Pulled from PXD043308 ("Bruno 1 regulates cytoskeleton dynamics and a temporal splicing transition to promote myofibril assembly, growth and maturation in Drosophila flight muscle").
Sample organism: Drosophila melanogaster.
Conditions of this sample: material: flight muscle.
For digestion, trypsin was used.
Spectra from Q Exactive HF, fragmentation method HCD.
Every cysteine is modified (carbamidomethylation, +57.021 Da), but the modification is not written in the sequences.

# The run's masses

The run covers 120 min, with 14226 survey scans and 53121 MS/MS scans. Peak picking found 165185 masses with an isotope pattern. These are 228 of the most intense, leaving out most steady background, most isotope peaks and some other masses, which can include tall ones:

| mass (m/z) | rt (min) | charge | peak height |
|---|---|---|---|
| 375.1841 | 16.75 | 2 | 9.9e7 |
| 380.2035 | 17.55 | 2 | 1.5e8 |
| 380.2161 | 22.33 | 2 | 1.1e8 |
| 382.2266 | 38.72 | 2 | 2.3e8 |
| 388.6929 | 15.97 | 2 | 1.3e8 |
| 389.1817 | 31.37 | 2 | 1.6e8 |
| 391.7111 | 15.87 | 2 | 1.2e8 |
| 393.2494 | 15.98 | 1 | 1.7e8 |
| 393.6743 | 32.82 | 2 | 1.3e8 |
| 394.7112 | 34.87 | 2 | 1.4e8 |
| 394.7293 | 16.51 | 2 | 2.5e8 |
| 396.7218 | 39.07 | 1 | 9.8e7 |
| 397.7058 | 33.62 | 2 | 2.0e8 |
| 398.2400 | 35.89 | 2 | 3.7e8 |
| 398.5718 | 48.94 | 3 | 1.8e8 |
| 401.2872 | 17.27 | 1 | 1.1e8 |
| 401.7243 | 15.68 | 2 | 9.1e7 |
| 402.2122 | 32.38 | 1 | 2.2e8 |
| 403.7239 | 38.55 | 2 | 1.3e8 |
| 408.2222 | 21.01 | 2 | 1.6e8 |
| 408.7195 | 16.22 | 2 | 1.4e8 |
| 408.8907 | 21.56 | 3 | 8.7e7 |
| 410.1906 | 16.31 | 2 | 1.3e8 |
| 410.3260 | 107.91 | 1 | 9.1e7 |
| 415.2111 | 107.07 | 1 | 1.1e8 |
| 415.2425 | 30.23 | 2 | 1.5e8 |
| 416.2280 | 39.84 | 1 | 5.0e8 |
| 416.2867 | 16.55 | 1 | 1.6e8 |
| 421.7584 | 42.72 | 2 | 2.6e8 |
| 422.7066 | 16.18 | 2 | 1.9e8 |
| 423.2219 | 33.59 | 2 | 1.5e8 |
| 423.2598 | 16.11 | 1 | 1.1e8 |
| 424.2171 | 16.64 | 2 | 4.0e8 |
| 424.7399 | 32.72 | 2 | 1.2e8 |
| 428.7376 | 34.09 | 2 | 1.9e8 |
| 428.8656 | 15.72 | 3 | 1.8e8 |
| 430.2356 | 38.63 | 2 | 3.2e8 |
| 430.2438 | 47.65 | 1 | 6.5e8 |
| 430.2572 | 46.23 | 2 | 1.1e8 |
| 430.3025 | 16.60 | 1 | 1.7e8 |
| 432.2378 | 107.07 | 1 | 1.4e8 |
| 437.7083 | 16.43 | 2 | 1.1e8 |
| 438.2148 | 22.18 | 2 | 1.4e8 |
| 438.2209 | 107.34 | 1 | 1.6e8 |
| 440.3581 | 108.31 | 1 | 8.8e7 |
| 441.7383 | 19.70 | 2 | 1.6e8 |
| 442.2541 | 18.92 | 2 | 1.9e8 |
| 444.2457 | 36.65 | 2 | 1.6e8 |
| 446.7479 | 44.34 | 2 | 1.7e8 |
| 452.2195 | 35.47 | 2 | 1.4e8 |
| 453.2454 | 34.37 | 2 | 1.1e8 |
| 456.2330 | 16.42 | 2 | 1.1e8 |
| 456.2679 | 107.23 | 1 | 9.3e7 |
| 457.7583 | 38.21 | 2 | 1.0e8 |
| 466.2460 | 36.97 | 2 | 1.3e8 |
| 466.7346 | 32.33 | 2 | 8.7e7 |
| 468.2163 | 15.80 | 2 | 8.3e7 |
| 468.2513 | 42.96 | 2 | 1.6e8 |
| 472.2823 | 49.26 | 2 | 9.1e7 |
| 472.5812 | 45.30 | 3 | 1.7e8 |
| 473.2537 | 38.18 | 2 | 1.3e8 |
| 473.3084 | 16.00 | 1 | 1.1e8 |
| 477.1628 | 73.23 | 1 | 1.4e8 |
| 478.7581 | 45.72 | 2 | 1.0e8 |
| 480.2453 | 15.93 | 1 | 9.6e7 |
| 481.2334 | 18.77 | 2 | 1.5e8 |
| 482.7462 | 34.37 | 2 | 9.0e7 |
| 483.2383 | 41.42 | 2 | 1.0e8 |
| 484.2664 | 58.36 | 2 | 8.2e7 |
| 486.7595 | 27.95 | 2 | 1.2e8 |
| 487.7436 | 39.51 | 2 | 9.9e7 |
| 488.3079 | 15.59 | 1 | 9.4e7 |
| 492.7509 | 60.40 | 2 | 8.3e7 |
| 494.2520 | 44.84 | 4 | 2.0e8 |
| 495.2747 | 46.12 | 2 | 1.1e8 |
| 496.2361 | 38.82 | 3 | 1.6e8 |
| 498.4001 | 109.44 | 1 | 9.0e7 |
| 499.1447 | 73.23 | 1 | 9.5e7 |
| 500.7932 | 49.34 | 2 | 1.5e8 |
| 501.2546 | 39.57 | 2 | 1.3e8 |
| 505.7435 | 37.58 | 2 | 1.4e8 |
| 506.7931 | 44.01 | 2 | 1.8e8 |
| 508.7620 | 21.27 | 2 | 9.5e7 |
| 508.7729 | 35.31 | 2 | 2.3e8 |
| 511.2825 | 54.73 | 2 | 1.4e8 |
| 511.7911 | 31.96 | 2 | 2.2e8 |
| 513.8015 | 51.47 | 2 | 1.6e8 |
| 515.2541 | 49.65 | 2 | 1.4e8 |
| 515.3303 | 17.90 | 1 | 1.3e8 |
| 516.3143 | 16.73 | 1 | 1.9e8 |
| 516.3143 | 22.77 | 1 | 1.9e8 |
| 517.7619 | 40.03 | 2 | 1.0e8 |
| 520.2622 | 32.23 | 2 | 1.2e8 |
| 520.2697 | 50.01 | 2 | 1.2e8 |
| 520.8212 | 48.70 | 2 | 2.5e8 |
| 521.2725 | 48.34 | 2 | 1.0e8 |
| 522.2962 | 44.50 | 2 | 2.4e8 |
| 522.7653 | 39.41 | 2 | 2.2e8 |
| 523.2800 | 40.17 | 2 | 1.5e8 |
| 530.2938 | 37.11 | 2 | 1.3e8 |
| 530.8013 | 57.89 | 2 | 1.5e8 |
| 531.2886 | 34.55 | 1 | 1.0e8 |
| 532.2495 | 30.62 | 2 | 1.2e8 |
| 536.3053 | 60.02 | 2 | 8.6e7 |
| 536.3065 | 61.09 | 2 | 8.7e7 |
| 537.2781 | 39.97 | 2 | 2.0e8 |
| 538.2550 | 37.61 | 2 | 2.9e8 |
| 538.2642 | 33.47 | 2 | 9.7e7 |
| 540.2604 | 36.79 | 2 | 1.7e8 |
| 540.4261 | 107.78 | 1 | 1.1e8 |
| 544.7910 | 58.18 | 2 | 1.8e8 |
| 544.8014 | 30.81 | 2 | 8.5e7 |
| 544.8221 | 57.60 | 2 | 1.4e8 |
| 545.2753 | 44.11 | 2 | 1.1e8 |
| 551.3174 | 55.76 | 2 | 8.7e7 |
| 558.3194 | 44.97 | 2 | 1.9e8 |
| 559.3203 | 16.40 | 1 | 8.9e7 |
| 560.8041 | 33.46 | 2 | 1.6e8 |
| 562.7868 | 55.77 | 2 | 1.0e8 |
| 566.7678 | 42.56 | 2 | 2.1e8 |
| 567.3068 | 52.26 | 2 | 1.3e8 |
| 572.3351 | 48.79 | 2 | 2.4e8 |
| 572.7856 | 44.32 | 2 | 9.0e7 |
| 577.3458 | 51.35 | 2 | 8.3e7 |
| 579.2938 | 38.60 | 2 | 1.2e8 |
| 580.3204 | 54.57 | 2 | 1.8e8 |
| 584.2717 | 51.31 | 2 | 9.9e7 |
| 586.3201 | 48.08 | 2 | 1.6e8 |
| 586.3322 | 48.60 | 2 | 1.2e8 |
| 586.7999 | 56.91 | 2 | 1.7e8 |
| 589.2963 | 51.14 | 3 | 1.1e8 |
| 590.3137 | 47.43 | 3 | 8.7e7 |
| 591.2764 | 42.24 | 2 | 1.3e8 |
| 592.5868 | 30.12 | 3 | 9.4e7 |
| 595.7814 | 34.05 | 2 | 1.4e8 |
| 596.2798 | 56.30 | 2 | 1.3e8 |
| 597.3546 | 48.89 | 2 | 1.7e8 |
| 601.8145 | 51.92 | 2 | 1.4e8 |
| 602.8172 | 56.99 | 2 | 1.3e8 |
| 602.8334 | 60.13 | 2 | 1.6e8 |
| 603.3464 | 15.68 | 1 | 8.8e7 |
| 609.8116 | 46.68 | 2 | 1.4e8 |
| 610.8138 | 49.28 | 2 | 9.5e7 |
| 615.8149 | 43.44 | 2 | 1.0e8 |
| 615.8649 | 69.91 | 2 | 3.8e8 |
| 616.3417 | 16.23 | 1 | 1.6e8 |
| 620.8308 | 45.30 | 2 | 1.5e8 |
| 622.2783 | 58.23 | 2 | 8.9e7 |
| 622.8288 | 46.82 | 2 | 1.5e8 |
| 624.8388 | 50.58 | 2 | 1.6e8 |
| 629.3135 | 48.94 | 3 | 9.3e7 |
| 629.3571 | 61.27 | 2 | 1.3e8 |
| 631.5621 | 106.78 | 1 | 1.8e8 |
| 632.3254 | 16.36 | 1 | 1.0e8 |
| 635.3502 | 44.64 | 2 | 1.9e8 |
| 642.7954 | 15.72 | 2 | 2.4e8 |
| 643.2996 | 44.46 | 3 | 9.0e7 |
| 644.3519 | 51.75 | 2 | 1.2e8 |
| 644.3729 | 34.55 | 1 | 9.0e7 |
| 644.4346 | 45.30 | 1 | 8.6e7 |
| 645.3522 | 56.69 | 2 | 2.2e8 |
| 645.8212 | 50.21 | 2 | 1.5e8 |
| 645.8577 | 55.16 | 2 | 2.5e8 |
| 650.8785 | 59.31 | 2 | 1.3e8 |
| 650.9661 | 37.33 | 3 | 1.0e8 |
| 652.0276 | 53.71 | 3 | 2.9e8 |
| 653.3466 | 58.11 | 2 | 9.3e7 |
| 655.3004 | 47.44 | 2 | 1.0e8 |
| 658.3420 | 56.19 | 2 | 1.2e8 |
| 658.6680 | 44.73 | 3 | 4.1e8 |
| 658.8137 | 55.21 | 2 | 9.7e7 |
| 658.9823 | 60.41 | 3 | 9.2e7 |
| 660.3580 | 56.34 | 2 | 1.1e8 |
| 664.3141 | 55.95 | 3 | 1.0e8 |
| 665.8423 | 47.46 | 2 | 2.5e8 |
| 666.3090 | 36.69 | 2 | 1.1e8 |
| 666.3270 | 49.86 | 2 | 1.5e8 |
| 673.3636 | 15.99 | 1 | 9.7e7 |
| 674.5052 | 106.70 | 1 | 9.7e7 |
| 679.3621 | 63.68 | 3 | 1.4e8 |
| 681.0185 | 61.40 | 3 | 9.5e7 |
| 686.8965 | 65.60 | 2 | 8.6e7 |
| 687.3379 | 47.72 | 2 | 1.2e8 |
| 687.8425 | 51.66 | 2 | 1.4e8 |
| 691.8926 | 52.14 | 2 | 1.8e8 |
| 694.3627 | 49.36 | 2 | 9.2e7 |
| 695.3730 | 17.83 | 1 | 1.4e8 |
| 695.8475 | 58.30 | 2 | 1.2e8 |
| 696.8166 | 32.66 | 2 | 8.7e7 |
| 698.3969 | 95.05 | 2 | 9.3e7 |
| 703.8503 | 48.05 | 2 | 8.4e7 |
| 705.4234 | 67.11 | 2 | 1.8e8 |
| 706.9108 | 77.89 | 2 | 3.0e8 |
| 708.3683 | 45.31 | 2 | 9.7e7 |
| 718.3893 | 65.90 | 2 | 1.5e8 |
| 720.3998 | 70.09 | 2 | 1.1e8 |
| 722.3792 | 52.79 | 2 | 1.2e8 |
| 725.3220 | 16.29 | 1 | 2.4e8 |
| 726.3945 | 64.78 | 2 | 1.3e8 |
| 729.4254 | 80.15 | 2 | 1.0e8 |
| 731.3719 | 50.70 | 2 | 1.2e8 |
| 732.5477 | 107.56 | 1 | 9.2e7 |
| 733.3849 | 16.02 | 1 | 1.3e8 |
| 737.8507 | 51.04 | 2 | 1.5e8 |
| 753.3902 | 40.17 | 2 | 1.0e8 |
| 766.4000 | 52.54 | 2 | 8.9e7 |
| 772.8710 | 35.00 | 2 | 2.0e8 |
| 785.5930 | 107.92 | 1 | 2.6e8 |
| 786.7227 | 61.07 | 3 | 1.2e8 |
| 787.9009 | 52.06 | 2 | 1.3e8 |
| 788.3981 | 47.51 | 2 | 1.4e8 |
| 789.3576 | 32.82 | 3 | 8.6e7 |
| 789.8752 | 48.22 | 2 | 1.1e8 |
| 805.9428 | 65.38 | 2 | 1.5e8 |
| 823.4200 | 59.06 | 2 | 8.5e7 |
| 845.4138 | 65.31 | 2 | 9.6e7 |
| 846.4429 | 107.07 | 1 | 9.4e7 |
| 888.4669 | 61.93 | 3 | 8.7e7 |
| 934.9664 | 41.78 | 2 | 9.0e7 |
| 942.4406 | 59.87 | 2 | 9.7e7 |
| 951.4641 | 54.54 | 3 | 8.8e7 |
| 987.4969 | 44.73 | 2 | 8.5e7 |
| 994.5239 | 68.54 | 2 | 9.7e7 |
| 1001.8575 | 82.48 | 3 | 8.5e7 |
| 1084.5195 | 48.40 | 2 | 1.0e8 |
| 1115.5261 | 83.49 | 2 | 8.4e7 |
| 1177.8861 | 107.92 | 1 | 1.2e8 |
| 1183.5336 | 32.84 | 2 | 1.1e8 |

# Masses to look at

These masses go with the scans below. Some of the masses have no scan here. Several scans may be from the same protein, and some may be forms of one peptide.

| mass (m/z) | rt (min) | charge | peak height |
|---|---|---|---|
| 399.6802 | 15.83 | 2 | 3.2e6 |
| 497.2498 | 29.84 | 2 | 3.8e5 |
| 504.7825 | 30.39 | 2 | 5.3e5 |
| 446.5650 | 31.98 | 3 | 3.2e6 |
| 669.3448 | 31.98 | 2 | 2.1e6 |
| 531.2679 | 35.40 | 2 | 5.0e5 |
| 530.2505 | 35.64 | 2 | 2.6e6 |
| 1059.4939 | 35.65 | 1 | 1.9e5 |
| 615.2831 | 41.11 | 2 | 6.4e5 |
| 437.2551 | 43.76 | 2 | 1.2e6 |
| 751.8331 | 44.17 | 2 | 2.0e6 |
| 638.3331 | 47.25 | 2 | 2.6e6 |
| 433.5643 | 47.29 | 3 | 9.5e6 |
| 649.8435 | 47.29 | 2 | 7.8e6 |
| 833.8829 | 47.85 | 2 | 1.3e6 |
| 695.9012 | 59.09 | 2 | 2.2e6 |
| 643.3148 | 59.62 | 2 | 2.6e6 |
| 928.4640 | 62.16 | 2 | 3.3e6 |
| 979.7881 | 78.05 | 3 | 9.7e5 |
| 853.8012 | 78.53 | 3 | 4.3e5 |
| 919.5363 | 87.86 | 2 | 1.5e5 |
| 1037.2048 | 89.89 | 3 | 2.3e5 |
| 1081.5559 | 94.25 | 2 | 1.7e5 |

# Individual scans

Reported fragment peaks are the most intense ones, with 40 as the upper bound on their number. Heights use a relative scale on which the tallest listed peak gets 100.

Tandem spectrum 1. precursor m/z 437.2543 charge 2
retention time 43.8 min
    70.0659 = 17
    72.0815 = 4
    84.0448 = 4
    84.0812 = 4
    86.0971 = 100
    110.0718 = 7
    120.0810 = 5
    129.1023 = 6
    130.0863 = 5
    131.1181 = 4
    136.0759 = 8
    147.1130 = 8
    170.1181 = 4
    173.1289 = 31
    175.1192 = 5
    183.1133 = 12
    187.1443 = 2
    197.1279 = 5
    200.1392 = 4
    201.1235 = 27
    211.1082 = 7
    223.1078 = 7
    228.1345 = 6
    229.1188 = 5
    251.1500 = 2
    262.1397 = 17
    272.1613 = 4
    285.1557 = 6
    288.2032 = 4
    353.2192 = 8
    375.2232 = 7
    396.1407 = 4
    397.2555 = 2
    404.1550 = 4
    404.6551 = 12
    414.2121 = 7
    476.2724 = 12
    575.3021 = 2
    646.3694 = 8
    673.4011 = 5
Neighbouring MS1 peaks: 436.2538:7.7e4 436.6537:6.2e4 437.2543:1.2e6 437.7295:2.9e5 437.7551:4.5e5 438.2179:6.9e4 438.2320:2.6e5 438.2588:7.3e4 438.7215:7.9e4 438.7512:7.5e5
Plausible peptides: {"LNGLTLDK": "99%"}
Source protein: LD37516p (Dmel\CG11771, Q9VC06)
Peak assignments: [(84.0812, "imm(K-17)"), (86.0971, "imm(L/I)"), (129.1023, "y1-18"), (130.0863, "y1-17"), (147.1130, "y1"), (200.1392, "a2"), (201.1235, "internal LD-28"), (211.1082, "b2-17"), (228.1345, "b2"), (229.1188, "internal LD"), (262.1397, "y2"), (272.1613, "internal GLT"), (285.1557, "b3"), (375.2232, "y3"), (476.2724, "y4")]

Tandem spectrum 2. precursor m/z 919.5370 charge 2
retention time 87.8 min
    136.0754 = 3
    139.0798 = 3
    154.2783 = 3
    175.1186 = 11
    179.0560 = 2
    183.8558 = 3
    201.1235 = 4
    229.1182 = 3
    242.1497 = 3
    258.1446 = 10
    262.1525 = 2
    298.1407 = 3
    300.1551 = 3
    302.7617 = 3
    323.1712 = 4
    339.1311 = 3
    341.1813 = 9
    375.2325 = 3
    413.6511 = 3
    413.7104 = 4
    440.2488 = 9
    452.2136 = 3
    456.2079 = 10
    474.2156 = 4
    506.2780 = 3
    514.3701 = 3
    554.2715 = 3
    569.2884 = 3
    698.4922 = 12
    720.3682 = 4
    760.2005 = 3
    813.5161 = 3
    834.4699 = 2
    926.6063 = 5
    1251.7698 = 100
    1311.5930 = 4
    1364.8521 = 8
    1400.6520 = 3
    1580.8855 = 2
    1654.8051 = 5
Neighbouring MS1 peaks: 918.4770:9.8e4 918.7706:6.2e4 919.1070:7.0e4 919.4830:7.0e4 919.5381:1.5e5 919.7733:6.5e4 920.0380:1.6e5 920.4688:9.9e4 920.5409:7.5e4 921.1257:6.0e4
Plausible peptides: {"SAVESIPLDIDAILLLR": "99%"}
Source protein: Probable chitinase 10 (Cht10, Q9W5U2)
Peak assignments: [(175.1186, "y1"), (201.1235, "internal SI"), (229.1182, "internal VE"), (258.1446, "b3"), (300.1551, "internal AVE"), (456.2079, "b5-18"), (474.2156, "b5"), (514.3701, "y4"), (569.2884, "b6-18"), (698.4922, "y6"), (813.5161, "y7"), (926.6063, "y8"), (1251.7698, "y11"), (1364.8521, "y12")]

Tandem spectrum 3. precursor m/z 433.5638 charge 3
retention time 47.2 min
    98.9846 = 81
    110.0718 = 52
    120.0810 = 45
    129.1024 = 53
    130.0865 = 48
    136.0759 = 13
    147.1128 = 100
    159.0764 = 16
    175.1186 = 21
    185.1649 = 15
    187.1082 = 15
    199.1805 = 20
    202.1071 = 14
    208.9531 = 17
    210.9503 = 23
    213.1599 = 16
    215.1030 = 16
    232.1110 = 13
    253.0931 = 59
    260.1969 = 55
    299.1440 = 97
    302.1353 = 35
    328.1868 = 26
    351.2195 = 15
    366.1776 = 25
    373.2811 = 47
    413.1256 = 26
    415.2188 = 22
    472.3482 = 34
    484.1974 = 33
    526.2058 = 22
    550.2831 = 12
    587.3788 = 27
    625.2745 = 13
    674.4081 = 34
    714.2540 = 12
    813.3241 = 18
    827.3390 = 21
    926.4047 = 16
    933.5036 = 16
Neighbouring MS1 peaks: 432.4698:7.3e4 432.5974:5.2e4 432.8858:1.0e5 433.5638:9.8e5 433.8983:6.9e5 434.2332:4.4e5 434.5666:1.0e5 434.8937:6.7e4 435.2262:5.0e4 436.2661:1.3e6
Plausible peptides: {"LDHCVSDVLIK": "99%"}
Source protein: MICOS complex subunit MIC10 (Mic10b, Q8SY69)
Peak assignments: [(110.0718, "imm(H)"), (129.1024, "y1-18"), (130.0865, "y1-17"), (147.1128, "y1"), (185.1649, "internal VL-28"), (187.1082, "internal VS"), (213.1599, "internal VL"), (215.1030, "internal DV"), (253.0931, "internal DH"), (260.1969, "y2"), (302.1353, "internal VSD"), (328.1868, "internal DVL"), (366.1776, "b3"), (373.2811, "y3"), (413.1256, "internal DHC"), (415.2188, "internal SDVL"), (472.3482, "y4"), (484.1974, "internal HCVS"), (526.2058, "b4"), (587.3788, "y5"), (625.2745, "b5"), (674.4081, "y6"), (827.3390, "b7"), (926.4047, "b8"), (933.5036, "y8")]

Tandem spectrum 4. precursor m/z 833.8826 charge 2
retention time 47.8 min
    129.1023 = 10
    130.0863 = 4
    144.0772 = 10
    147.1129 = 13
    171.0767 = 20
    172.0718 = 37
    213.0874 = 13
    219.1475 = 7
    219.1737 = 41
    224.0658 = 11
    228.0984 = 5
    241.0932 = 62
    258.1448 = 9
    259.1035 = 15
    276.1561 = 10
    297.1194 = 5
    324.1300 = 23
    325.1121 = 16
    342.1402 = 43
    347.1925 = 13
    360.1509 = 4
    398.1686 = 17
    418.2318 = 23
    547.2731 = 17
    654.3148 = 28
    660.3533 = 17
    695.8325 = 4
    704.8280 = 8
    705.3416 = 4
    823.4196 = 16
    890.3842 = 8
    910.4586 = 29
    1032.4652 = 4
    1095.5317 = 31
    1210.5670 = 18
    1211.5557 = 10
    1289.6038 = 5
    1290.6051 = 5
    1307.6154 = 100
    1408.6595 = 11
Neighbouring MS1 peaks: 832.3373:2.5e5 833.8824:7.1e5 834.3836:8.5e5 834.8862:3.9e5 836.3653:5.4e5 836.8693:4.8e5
Plausible peptides: {"NGSTPDGQSYLEAAEK": "99%"}
Source protein: RE44624p (BcDNA:RE44624, Q8MYY7)
Peak assignments: [(129.1023, "y1-18"), (130.0863, "y1-17"), (144.0772, "a2"), (147.1129, "y1"), (172.0718, "b2"), (213.0874, "internal PD"), (241.0932, "b3-18"), (258.1448, "y2-18"), (259.1035, "b3"), (276.1561, "y2"), (342.1402, "b4-18"), (347.1925, "y3"), (360.1509, "b4"), (398.1686, "internal PDGQ"), (418.2318, "y4"), (547.2731, "y5"), (654.3148, "y12(2+)"), (660.3533, "y6"), (695.8325, "y13-18(2+)"), (704.8280, "y13(2+)"), (823.4196, "y7"), (910.4586, "y8"), (1095.5317, "y10"), (1210.5670, "y11"), (1289.6038, "y12-18"), (1290.6051, "y12-18 M+1"), (1307.6154, "y12"), (1408.6595, "y13")]

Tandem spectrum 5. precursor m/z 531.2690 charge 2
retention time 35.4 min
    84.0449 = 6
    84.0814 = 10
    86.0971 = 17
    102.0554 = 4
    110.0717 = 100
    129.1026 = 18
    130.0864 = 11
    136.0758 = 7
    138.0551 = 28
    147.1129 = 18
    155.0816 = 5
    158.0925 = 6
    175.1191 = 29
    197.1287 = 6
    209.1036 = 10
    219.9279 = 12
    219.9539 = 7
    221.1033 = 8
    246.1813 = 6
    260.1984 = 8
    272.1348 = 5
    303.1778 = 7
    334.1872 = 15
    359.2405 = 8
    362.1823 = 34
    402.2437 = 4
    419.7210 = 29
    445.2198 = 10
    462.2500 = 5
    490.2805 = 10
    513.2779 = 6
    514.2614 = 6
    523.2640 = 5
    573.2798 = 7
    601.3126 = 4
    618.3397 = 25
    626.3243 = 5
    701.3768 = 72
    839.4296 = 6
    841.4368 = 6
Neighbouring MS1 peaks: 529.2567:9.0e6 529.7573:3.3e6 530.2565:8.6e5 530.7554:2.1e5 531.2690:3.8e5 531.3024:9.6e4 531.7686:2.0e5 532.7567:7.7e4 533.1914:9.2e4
Plausible peptides: {"HADVYTDLK": "45%", "anything else": "55%"}
Source protein: LD41874p (Dmel\CG10237, Q9VIW5), if the peptide is right
Peak assignments: [(84.0814, "imm(K-17)"), (86.0971, "imm(L/I)"), (110.0717, "imm(H)"), (129.1026, "y1-18"), (130.0864, "y1-17"), (136.0758, "imm(Y)"), (147.1129, "y1"), (209.1036, "b2"), (260.1984, "y2")]

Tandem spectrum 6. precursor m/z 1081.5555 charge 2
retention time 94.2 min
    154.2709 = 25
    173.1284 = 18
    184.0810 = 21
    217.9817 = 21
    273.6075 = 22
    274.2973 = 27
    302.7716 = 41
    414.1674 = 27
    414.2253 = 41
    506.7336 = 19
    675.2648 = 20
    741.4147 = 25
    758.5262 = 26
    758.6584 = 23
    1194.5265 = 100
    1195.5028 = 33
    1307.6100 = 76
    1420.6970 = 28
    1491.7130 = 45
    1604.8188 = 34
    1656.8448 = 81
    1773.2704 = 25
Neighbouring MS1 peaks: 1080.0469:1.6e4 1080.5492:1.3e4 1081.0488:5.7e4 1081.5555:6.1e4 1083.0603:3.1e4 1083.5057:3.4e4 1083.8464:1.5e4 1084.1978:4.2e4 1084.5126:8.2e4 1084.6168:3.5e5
Plausible peptides: unidentified

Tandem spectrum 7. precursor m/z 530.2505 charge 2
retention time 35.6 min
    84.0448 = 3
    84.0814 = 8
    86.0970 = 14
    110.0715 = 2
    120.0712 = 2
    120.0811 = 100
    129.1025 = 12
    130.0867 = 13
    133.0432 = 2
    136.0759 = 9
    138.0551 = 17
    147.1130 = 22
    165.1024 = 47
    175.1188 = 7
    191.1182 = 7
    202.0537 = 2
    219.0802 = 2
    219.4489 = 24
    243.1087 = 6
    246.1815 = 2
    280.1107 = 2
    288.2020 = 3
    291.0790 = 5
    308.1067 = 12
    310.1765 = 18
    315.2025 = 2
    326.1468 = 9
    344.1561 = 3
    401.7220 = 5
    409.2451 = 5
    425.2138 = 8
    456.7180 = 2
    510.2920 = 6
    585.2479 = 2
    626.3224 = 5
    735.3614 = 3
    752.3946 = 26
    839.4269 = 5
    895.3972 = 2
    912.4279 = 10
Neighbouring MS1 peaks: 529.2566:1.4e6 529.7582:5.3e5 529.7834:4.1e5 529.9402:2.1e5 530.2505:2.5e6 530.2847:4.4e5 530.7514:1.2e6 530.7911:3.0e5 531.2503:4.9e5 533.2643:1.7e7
Plausible peptides: {"FCNQTVYK": "99%"}
Source protein: LD37516p (Dmel\CG11771, Q9VC06)
Peak assignments: [(84.0448, "imm(Q-17)"), (84.0814, "imm(K-17)"), (120.0811, "imm(F)"), (129.1025, "y1-18"), (130.0867, "y1-17"), (133.0432, "imm(C(cam))"), (136.0759, "imm(Y)"), (147.1130, "y1"), (243.1087, "internal NQ"), (280.1107, "a2"), (308.1067, "b2"), (310.1765, "y2"), (326.1468, "internal NQT-18"), (344.1561, "internal NQT"), (409.2451, "y3"), (456.7180, "y7(2+)"), (510.2920, "y4"), (735.3614, "y6-17"), (752.3946, "y6"), (895.3972, "y7-17"), (912.4279, "y7")]

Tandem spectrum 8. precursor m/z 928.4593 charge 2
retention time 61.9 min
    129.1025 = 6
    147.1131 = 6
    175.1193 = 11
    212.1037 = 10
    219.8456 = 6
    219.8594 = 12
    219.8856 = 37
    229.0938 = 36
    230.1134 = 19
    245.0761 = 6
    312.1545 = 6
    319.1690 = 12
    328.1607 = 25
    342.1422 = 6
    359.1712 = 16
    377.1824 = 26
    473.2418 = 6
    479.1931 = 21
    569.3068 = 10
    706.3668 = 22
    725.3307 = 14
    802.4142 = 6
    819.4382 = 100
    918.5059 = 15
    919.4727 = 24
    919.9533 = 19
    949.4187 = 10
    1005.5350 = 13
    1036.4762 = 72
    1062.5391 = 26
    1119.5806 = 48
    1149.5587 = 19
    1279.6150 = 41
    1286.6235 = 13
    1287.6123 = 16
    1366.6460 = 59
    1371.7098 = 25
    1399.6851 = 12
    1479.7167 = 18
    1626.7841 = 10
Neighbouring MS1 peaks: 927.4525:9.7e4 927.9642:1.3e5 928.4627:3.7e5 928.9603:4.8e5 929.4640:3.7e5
Plausible peptides: {"QTFLSCGGSVPTAEVFR": "99%"}
Source protein: LD37516p (Dmel\CG11771, Q9VC06)
Peak assignments: [(175.1193, "y1"), (212.1037, "b2-18"), (230.1134, "b2"), (359.1712, "b3-18"), (377.1824, "b3"), (473.2418, "b4-17"), (802.4142, "y7-17"), (819.4382, "y7"), (918.5059, "y8"), (1005.5350, "y9"), (1119.5806, "y11"), (1279.6150, "y12"), (1366.6460, "y13"), (1479.7167, "y14"), (1626.7841, "y15")]
Probable co-eluting peptide: NNVQLHLPVDFVCGDK [z=2] - y1 147.1131, b2 229.0938, b3 328.1607, y4 479.1931, b5 569.3068, b6 706.3668, y6 725.3307, y9 1036.4762, y10 1149.5587, y11 1286.6235

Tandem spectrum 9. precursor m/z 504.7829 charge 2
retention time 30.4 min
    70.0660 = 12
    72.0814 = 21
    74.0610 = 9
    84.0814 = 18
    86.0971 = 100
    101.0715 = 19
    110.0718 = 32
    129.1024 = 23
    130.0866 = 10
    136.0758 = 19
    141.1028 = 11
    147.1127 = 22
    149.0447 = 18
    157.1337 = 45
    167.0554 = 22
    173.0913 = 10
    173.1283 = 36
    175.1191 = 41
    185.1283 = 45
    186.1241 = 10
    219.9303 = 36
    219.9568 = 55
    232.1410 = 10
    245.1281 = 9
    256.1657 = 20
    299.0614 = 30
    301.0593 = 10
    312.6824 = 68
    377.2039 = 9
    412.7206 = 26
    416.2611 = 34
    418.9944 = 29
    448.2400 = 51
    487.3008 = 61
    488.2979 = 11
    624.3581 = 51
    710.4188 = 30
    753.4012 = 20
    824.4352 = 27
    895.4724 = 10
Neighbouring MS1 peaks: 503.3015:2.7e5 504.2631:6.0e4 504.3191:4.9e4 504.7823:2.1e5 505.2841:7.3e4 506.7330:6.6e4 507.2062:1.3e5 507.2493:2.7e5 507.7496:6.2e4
Plausible peptides: {"IAAEHAAIGR": "99%"}
Source protein: Cuticular protein 57A, isoform A (Cpr57A, Q7K5J8)
Peak assignments: [(86.0971, "imm(L/I)"), (110.0718, "imm(H)"), (157.1337, "a2"), (175.1191, "y1"), (185.1283, "b2"), (232.1410, "y2"), (256.1657, "b3"), (312.6824, "y6(2+)"), (377.2039, "y7(2+)"), (412.7206, "y8(2+)"), (416.2611, "y4"), (448.2400, "y9(2+)"), (487.3008, "y5"), (624.3581, "y6"), (753.4012, "y7"), (824.4352, "y8"), (895.4724, "y9")]

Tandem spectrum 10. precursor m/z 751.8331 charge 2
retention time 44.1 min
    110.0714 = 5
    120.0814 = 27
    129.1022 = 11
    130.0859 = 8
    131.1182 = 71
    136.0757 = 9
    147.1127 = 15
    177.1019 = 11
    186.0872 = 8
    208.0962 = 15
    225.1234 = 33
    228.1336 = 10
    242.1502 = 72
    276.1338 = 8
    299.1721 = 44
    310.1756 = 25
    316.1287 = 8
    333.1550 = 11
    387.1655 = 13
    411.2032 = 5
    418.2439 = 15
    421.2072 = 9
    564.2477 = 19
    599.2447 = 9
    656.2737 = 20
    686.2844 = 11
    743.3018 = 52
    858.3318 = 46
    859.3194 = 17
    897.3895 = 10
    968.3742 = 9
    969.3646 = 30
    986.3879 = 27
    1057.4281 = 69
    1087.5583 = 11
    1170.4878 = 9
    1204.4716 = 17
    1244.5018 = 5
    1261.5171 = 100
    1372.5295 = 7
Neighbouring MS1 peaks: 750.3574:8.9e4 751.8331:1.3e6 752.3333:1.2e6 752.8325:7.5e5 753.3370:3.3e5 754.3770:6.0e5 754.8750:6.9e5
Plausible peptides: {"LQGFAQDSGCEYK": "99%"}
Source protein: LD37516p (Dmel\CG11771, Q9VC06)
Peak assignments: [(120.0814, "imm(F)"), (129.1022, "y1-18"), (130.0859, "y1-17"), (136.0757, "imm(Y)"), (147.1127, "y1"), (186.0872, "internal QG"), (225.1234, "b2-17"), (242.1502, "b2"), (276.1338, "internal GFA"), (299.1721, "b3"), (310.1756, "y2"), (333.1550, "internal QGF"), (421.2072, "y3-18"), (599.2447, "y4"), (656.2737, "y5"), (686.2844, "y12-18(2+)"), (743.3018, "y6"), (858.3318, "y7"), (968.3742, "y8-18"), (969.3646, "y8-17"), (986.3879, "y8"), (1057.4281, "y9"), (1244.5018, "y11-17"), (1261.5171, "y11"), (1372.5295, "y12-17")]

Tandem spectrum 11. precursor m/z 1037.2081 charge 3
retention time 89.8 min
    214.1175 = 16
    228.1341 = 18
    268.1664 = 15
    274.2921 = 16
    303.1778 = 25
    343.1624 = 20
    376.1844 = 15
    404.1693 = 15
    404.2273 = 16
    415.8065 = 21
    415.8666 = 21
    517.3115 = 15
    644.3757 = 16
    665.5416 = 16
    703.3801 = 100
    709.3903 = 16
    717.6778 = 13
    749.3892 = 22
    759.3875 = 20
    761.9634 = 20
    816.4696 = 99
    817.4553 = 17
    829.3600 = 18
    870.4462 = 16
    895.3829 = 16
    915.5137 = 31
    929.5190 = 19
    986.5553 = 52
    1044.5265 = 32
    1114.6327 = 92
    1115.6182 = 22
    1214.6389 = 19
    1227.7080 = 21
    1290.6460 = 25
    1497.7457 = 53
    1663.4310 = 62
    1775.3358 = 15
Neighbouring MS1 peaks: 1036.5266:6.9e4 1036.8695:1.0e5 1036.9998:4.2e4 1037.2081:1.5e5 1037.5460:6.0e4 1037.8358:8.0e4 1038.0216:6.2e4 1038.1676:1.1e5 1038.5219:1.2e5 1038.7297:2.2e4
Plausible peptides: {"LNVDATIIELDGNPDGNEIQAVLGEITGAR with an M+2 precursor": "85%", "anything else": "15%"}
Source protein: Glutaredoxin-2, mitochondrial (Grx1, Q9VVT6)
Peak assignments: [(214.1175, "internal NV"), (228.1341, "b2"), (303.1778, "y3"), (404.2273, "y4"), (517.3115, "y5"), (703.3801, "y7"), (709.3903, "b7-18"), (816.4696, "y8"), (870.4462, "y17(2+)"), (915.5137, "y9"), (986.5553, "y10"), (1114.6327, "y11"), (1227.7080, "y12"), (1497.7457, "y29(2+)")]

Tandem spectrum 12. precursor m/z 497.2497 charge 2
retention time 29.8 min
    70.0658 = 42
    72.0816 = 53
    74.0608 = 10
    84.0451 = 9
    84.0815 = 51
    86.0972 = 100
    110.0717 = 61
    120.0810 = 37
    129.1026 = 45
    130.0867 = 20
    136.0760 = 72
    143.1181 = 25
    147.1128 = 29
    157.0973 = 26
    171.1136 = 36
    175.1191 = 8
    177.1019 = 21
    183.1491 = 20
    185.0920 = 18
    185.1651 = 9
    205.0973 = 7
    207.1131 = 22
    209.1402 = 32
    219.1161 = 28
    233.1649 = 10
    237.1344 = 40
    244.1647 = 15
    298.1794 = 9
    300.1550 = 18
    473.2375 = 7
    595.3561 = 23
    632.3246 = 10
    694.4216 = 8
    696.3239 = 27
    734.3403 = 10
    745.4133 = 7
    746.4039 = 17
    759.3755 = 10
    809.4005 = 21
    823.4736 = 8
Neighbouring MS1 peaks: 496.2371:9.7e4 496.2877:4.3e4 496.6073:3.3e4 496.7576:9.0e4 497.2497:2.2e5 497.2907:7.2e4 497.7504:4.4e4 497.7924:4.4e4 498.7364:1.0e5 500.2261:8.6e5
Plausible peptides: {"SPIVDM[Oxidation]STK": "90%"}
Source protein: Glutaredoxin-2, mitochondrial (Grx1, Q9VVT6)
Peak assignments: [(70.0658, "imm(P)"), (72.0816, "imm(V)"), (74.0608, "imm(T)"), (84.0815, "imm(K-17)"), (86.0972, "imm(L/I)"), (129.1026, "y1-18"), (130.0867, "y1-17"), (147.1128, "y1"), (157.0973, "a2"), (185.0920, "b2"), (298.1794, "b3"), (632.3246, "y6-64"), (696.3239, "y6"), (745.4133, "y7-64"), (809.4005, "y7")]

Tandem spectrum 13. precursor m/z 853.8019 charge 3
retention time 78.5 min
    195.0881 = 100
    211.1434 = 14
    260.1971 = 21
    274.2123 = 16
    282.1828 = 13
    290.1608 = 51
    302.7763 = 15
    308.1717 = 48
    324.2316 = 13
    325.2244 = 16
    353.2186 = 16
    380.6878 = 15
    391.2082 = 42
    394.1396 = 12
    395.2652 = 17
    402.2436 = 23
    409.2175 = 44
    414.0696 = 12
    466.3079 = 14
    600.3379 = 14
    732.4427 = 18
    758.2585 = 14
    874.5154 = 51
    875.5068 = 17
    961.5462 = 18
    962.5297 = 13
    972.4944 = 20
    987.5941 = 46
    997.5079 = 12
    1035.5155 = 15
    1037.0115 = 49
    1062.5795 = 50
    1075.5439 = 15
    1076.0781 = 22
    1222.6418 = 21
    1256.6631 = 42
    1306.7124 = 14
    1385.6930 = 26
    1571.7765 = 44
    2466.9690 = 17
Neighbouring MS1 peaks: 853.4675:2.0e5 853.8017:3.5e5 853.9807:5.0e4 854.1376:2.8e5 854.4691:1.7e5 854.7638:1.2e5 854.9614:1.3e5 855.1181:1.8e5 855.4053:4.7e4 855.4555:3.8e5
Plausible peptides: {"HGITPILAAIWEGHTSCVELLLK with an M+1 precursor": "98%"}
Source protein: RE44624p (BcDNA:RE44624, Q8MYY7)
Peak assignments: [(195.0881, "b2"), (211.1434, "internal PI"), (260.1971, "y2"), (290.1608, "b3-18"), (308.1717, "b3"), (391.2082, "b4-18"), (395.2652, "internal PILA"), (402.2436, "b8(2+)"), (409.2175, "b4"), (600.3379, "y10(2+)"), (732.4427, "b7"), (874.5154, "b9"), (961.5462, "y8"), (972.4944, "b18(2+)"), (987.5941, "b10"), (1037.0115, "b19(2+)"), (1062.5795, "y9"), (1256.6631, "y11"), (1385.6930, "y12"), (1571.7765, "y13")]

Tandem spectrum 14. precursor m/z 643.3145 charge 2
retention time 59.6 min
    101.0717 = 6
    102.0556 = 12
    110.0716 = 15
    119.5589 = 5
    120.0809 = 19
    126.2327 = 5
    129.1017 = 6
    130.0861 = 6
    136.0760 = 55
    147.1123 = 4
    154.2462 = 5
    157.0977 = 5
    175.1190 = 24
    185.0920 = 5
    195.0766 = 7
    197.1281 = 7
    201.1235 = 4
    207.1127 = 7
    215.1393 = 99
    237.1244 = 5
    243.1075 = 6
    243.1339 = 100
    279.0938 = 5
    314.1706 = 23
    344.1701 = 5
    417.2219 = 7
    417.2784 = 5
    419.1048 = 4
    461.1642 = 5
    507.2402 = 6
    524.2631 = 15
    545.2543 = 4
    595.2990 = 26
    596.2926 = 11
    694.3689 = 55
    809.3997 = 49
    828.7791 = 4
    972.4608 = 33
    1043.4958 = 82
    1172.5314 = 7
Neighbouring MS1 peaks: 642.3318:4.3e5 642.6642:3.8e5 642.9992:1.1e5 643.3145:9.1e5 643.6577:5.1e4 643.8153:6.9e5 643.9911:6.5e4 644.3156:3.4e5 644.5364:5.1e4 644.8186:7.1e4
Plausible peptides: {"LEAYDVAYWR": "99%"}
Source protein: LD37516p (Dmel\CG11771, Q9VC06)
Peak assignments: [(102.0556, "imm(E)"), (136.0760, "imm(Y)"), (175.1190, "y1"), (215.1393, "a2"), (243.1339, "b2"), (314.1706, "b3"), (344.1701, "y2-17"), (507.2402, "y3-17"), (524.2631, "y3"), (595.2990, "y4"), (694.3689, "y5"), (809.3997, "y6"), (972.4608, "y7"), (1043.4958, "y8"), (1172.5314, "y9")]

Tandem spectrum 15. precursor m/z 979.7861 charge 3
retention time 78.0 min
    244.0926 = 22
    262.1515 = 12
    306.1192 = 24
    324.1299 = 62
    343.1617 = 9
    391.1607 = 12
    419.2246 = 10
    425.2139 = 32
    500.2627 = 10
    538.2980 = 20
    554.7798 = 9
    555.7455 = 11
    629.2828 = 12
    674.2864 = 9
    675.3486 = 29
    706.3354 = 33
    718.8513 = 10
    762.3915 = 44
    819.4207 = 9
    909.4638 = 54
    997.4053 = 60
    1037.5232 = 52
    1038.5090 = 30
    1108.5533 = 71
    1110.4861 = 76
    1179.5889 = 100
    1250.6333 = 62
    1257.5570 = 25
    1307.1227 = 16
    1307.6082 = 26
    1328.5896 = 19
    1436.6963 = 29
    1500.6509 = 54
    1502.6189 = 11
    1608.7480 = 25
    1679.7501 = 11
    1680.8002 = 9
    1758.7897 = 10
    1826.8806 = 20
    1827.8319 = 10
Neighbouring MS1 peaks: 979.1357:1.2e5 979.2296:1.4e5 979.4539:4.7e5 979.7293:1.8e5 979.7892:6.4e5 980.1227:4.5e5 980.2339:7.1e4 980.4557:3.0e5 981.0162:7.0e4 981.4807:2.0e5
Plausible peptides: {"DAHPCSLTDIFAGDWAAAQFSHLYSR with an M+1 precursor": "99%"}
Source protein: LD37516p (Dmel\CG11771, Q9VC06)
Peak assignments: [(244.0926, "internal AGD"), (262.1515, "y2"), (306.1192, "b3-18"), (324.1299, "b3"), (391.1607, "internal FAGD"), (425.2139, "y3"), (538.2980, "y4"), (554.7798, "y9(2+)"), (555.7455, "b10(2+)"), (629.2828, "b11(2+)"), (675.3486, "y5"), (718.8513, "y12(2+)"), (762.3915, "y6"), (909.4638, "y7"), (997.4053, "b9"), (1037.5232, "y8"), (1108.5533, "y9"), (1110.4861, "b10"), (1179.5889, "y10"), (1250.6333, "y11"), (1257.5570, "b11"), (1307.1227, "y23(2+)"), (1328.5896, "b12"), (1436.6963, "y12"), (1500.6509, "b14"), (1608.7480, "y14"), (1826.8806, "y16")]

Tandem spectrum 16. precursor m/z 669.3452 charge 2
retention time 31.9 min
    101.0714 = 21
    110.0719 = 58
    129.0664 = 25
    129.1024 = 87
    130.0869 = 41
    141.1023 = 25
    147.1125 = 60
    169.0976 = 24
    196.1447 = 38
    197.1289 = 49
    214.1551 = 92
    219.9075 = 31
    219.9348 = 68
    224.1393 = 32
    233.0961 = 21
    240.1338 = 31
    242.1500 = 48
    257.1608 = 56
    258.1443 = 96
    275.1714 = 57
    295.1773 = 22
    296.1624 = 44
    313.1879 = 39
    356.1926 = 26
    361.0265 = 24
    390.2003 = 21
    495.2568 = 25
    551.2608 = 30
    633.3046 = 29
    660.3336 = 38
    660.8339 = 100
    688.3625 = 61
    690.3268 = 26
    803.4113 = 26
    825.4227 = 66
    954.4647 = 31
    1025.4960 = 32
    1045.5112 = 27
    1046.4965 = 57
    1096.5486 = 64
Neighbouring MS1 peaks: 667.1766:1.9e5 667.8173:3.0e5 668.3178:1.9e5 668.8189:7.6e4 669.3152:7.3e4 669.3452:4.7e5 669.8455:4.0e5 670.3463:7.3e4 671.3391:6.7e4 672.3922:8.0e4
Plausible peptides: {"QLAAEHGLQDQK": "99%"}
Source protein: LD37516p (Dmel\CG11771, Q9VC06)
Peak assignments: [(101.0714, "a1"), (110.0719, "imm(H)"), (129.1024, "y1-18"), (130.0869, "y1-17"), (147.1125, "y1"), (214.1551, "a2"), (224.1393, "b2-18"), (242.1500, "b2"), (257.1608, "y2-18"), (258.1443, "y2-17"), (275.1714, "y2"), (295.1773, "b3-18"), (296.1624, "b3-17"), (313.1879, "b3"), (390.2003, "y3"), (495.2568, "b5-18"), (633.3046, "b6-17"), (660.3336, "prec-18(2+)"), (660.8339, "prec-17(2+)"), (688.3625, "y6"), (690.3268, "b7-17"), (803.4113, "b8-17"), (825.4227, "y7"), (954.4647, "y8"), (1025.4960, "y9"), (1045.5112, "b10-18"), (1046.4965, "b10-17"), (1096.5486, "y10")]

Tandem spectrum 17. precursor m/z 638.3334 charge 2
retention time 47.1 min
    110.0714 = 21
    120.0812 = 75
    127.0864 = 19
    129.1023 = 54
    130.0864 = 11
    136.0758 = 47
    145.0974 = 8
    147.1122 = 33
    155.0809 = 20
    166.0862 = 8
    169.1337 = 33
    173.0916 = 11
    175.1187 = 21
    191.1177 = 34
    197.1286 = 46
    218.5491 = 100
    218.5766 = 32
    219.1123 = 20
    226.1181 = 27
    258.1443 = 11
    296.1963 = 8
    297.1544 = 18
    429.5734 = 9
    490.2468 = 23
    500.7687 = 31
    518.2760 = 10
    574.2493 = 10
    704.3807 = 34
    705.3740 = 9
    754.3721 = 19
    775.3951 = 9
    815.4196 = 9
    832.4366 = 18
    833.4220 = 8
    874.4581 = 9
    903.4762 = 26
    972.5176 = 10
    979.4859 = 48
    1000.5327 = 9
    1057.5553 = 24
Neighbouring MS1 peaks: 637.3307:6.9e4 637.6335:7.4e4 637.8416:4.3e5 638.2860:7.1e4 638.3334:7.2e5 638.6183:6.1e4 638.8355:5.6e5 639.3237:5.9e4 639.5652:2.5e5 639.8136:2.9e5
Plausible peptides: {"FAGPAQSVELEK": "99%"}
Source protein: LD37516p (Dmel\CG11771, Q9VC06)
Peak assignments: [(120.0812, "imm(F)"), (129.1023, "y1-18"), (130.0864, "y1-17"), (147.1122, "y1"), (191.1177, "a2"), (219.1123, "b2"), (226.1181, "internal AGP"), (258.1443, "y2-18"), (297.1544, "internal PAQ"), (500.7687, "y9(2+)"), (518.2760, "y4"), (704.3807, "y6"), (815.4196, "y7-17"), (832.4366, "y7"), (903.4762, "y8"), (1000.5327, "y9"), (1057.5553, "y10")]

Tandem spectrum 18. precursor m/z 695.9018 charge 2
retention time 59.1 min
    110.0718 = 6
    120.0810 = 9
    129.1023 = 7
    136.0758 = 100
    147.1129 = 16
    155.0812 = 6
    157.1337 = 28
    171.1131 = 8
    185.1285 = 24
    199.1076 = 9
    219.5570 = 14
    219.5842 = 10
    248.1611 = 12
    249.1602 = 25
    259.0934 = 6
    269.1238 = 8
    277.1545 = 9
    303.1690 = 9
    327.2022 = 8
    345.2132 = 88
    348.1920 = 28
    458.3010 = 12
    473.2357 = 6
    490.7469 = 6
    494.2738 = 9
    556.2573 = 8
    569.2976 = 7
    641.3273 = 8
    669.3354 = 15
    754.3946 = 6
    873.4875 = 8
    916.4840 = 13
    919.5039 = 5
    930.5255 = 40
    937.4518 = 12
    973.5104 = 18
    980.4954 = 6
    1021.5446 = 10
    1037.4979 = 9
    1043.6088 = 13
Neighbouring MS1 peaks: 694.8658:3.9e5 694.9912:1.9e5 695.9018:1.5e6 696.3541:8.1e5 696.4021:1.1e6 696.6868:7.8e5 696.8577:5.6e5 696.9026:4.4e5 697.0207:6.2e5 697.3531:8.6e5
Plausible peptides: {"ALYLGNSTLIPTK": "99%"}
Source protein: LD37516p (Dmel\CG11771, Q9VC06)
Peak assignments: [(129.1023, "y1-18"), (136.0758, "imm(Y)"), (147.1129, "y1"), (157.1337, "a2"), (171.1131, "internal LG"), (185.1285, "b2"), (199.1076, "internal PT"), (248.1611, "y2"), (249.1602, "internal LY-28"), (277.1545, "internal LY"), (327.2022, "y3-18"), (345.2132, "y3"), (348.1920, "b3"), (458.3010, "y4"), (916.4840, "b9-17"), (930.5255, "y9"), (1043.6088, "y10")]

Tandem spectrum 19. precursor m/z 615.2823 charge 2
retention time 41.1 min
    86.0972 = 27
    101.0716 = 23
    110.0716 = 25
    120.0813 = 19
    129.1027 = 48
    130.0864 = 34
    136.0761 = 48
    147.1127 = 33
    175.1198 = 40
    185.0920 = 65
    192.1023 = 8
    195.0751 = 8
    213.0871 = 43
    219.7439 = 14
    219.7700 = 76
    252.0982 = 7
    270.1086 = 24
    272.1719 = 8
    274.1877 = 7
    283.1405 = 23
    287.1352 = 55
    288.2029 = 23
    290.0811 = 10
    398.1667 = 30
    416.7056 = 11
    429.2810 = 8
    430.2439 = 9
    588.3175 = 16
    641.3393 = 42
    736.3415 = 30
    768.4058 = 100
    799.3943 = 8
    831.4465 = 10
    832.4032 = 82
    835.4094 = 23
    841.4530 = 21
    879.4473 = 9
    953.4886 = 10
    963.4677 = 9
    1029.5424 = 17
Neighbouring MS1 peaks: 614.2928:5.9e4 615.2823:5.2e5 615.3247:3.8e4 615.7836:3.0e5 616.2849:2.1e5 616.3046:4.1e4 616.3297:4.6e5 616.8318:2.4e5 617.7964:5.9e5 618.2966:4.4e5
Plausible peptides: {"DPGQPM[Oxidation]TGPWK": "99%"}
Source protein: LD37516p (Dmel\CG11771, Q9VC06)
Peak assignments: [(101.0716, "imm(Q)"), (129.1027, "y1-18"), (130.0864, "y1-17"), (147.1127, "y1"), (185.0920, "a2"), (195.0751, "b2-18"), (213.0871, "b2"), (252.0982, "b3-18"), (270.1086, "b3"), (283.1405, "internal PGQ"), (398.1667, "b4"), (416.7056, "y7(2+)"), (430.2439, "y3"), (588.3175, "y5"), (768.4058, "y7-64"), (832.4032, "y7"), (953.4886, "y9-64")]

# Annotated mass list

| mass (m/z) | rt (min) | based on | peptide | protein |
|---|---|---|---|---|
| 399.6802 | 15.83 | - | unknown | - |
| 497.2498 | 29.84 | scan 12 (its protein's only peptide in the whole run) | SPIVDM[Oxidation]STK | Grx1 (rests on one peptide) |
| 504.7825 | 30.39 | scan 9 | IAAEHAAIGR | Cpr57A |
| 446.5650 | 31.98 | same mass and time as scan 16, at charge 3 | QLAAEHGLQDQK | LD37516p (Q9VC06) |
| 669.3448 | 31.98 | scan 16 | QLAAEHGLQDQK | LD37516p (Q9VC06) |
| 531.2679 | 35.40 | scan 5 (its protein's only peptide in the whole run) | HADVYTDLK (only a guess) | LD41874p (Q9VIW5), if the peptide is right (rests on one peptide) |
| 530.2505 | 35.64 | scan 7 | FCNQTVYK | LD37516p (Q9VC06) |
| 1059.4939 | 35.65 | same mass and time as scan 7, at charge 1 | FCNQTVYK | LD37516p (Q9VC06) |
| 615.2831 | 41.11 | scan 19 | DPGQPM[Oxidation]TGPWK | LD37516p (Q9VC06) |
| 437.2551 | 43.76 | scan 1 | LNGLTLDK | LD37516p (Q9VC06) |
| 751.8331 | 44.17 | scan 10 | LQGFAQDSGCEYK | LD37516p (Q9VC06) |
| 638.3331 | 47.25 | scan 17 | FAGPAQSVELEK | LD37516p (Q9VC06) |
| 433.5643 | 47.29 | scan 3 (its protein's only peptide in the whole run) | LDHCVSDVLIK | Mic10b (rests on one peptide) |
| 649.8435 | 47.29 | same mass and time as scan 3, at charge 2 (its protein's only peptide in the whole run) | LDHCVSDVLIK | Mic10b (rests on one peptide) |
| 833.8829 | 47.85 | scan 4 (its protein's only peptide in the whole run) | NGSTPDGQSYLEAAEK | RE44624p (Q8MYY7) (rests on one peptide) |
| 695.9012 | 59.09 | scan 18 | ALYLGNSTLIPTK | LD37516p (Q9VC06) |
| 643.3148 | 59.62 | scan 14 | LEAYDVAYWR | LD37516p (Q9VC06) |
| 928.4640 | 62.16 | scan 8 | QTFLSCGGSVPTAEVFR | LD37516p (Q9VC06) |
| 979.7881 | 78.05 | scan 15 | DAHPCSLTDIFAGDWAAAQFSHLYSR with an M+1 precursor | LD37516p (Q9VC06) |
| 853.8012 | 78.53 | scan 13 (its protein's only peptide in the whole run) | HGITPILAAIWEGHTSCVELLLK with an M+1 precursor | RE44624p (Q8MYY7) (rests on one peptide) |
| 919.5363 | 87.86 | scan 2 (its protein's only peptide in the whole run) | SAVESIPLDIDAILLLR | Cht10 (rests on one peptide) |
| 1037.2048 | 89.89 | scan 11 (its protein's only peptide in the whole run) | LNVDATIIELDGNPDGNEIQAVLGEITGAR with an M+2 precursor | Grx1 (rests on one peptide) |
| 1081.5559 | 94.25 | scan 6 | unknown | - |

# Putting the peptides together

- Scans 1, 7, 8, 10, 14, 15, 16, 17, 18 and 19: 10 peptides of LD37516p (Dmel\CG11771, Q9VC06). These scans cover residues 119-131, 148-155, 181-188, 243-253, 344-378, 381-392, 633-658 and 686-702 of its 730 residues.
- Scans 4 and 13: 2 peptides of RE44624p (BcDNA:RE44624, Q8MYY7). These scans cover residues 70-92 and 98-113 of its 121 residues.
- Scans 11 and 12: 2 peptides of Glutaredoxin-2, mitochondrial (Grx1, Q9VVT6). These scans cover residues 10-18 and 53-82 of its 114 residues.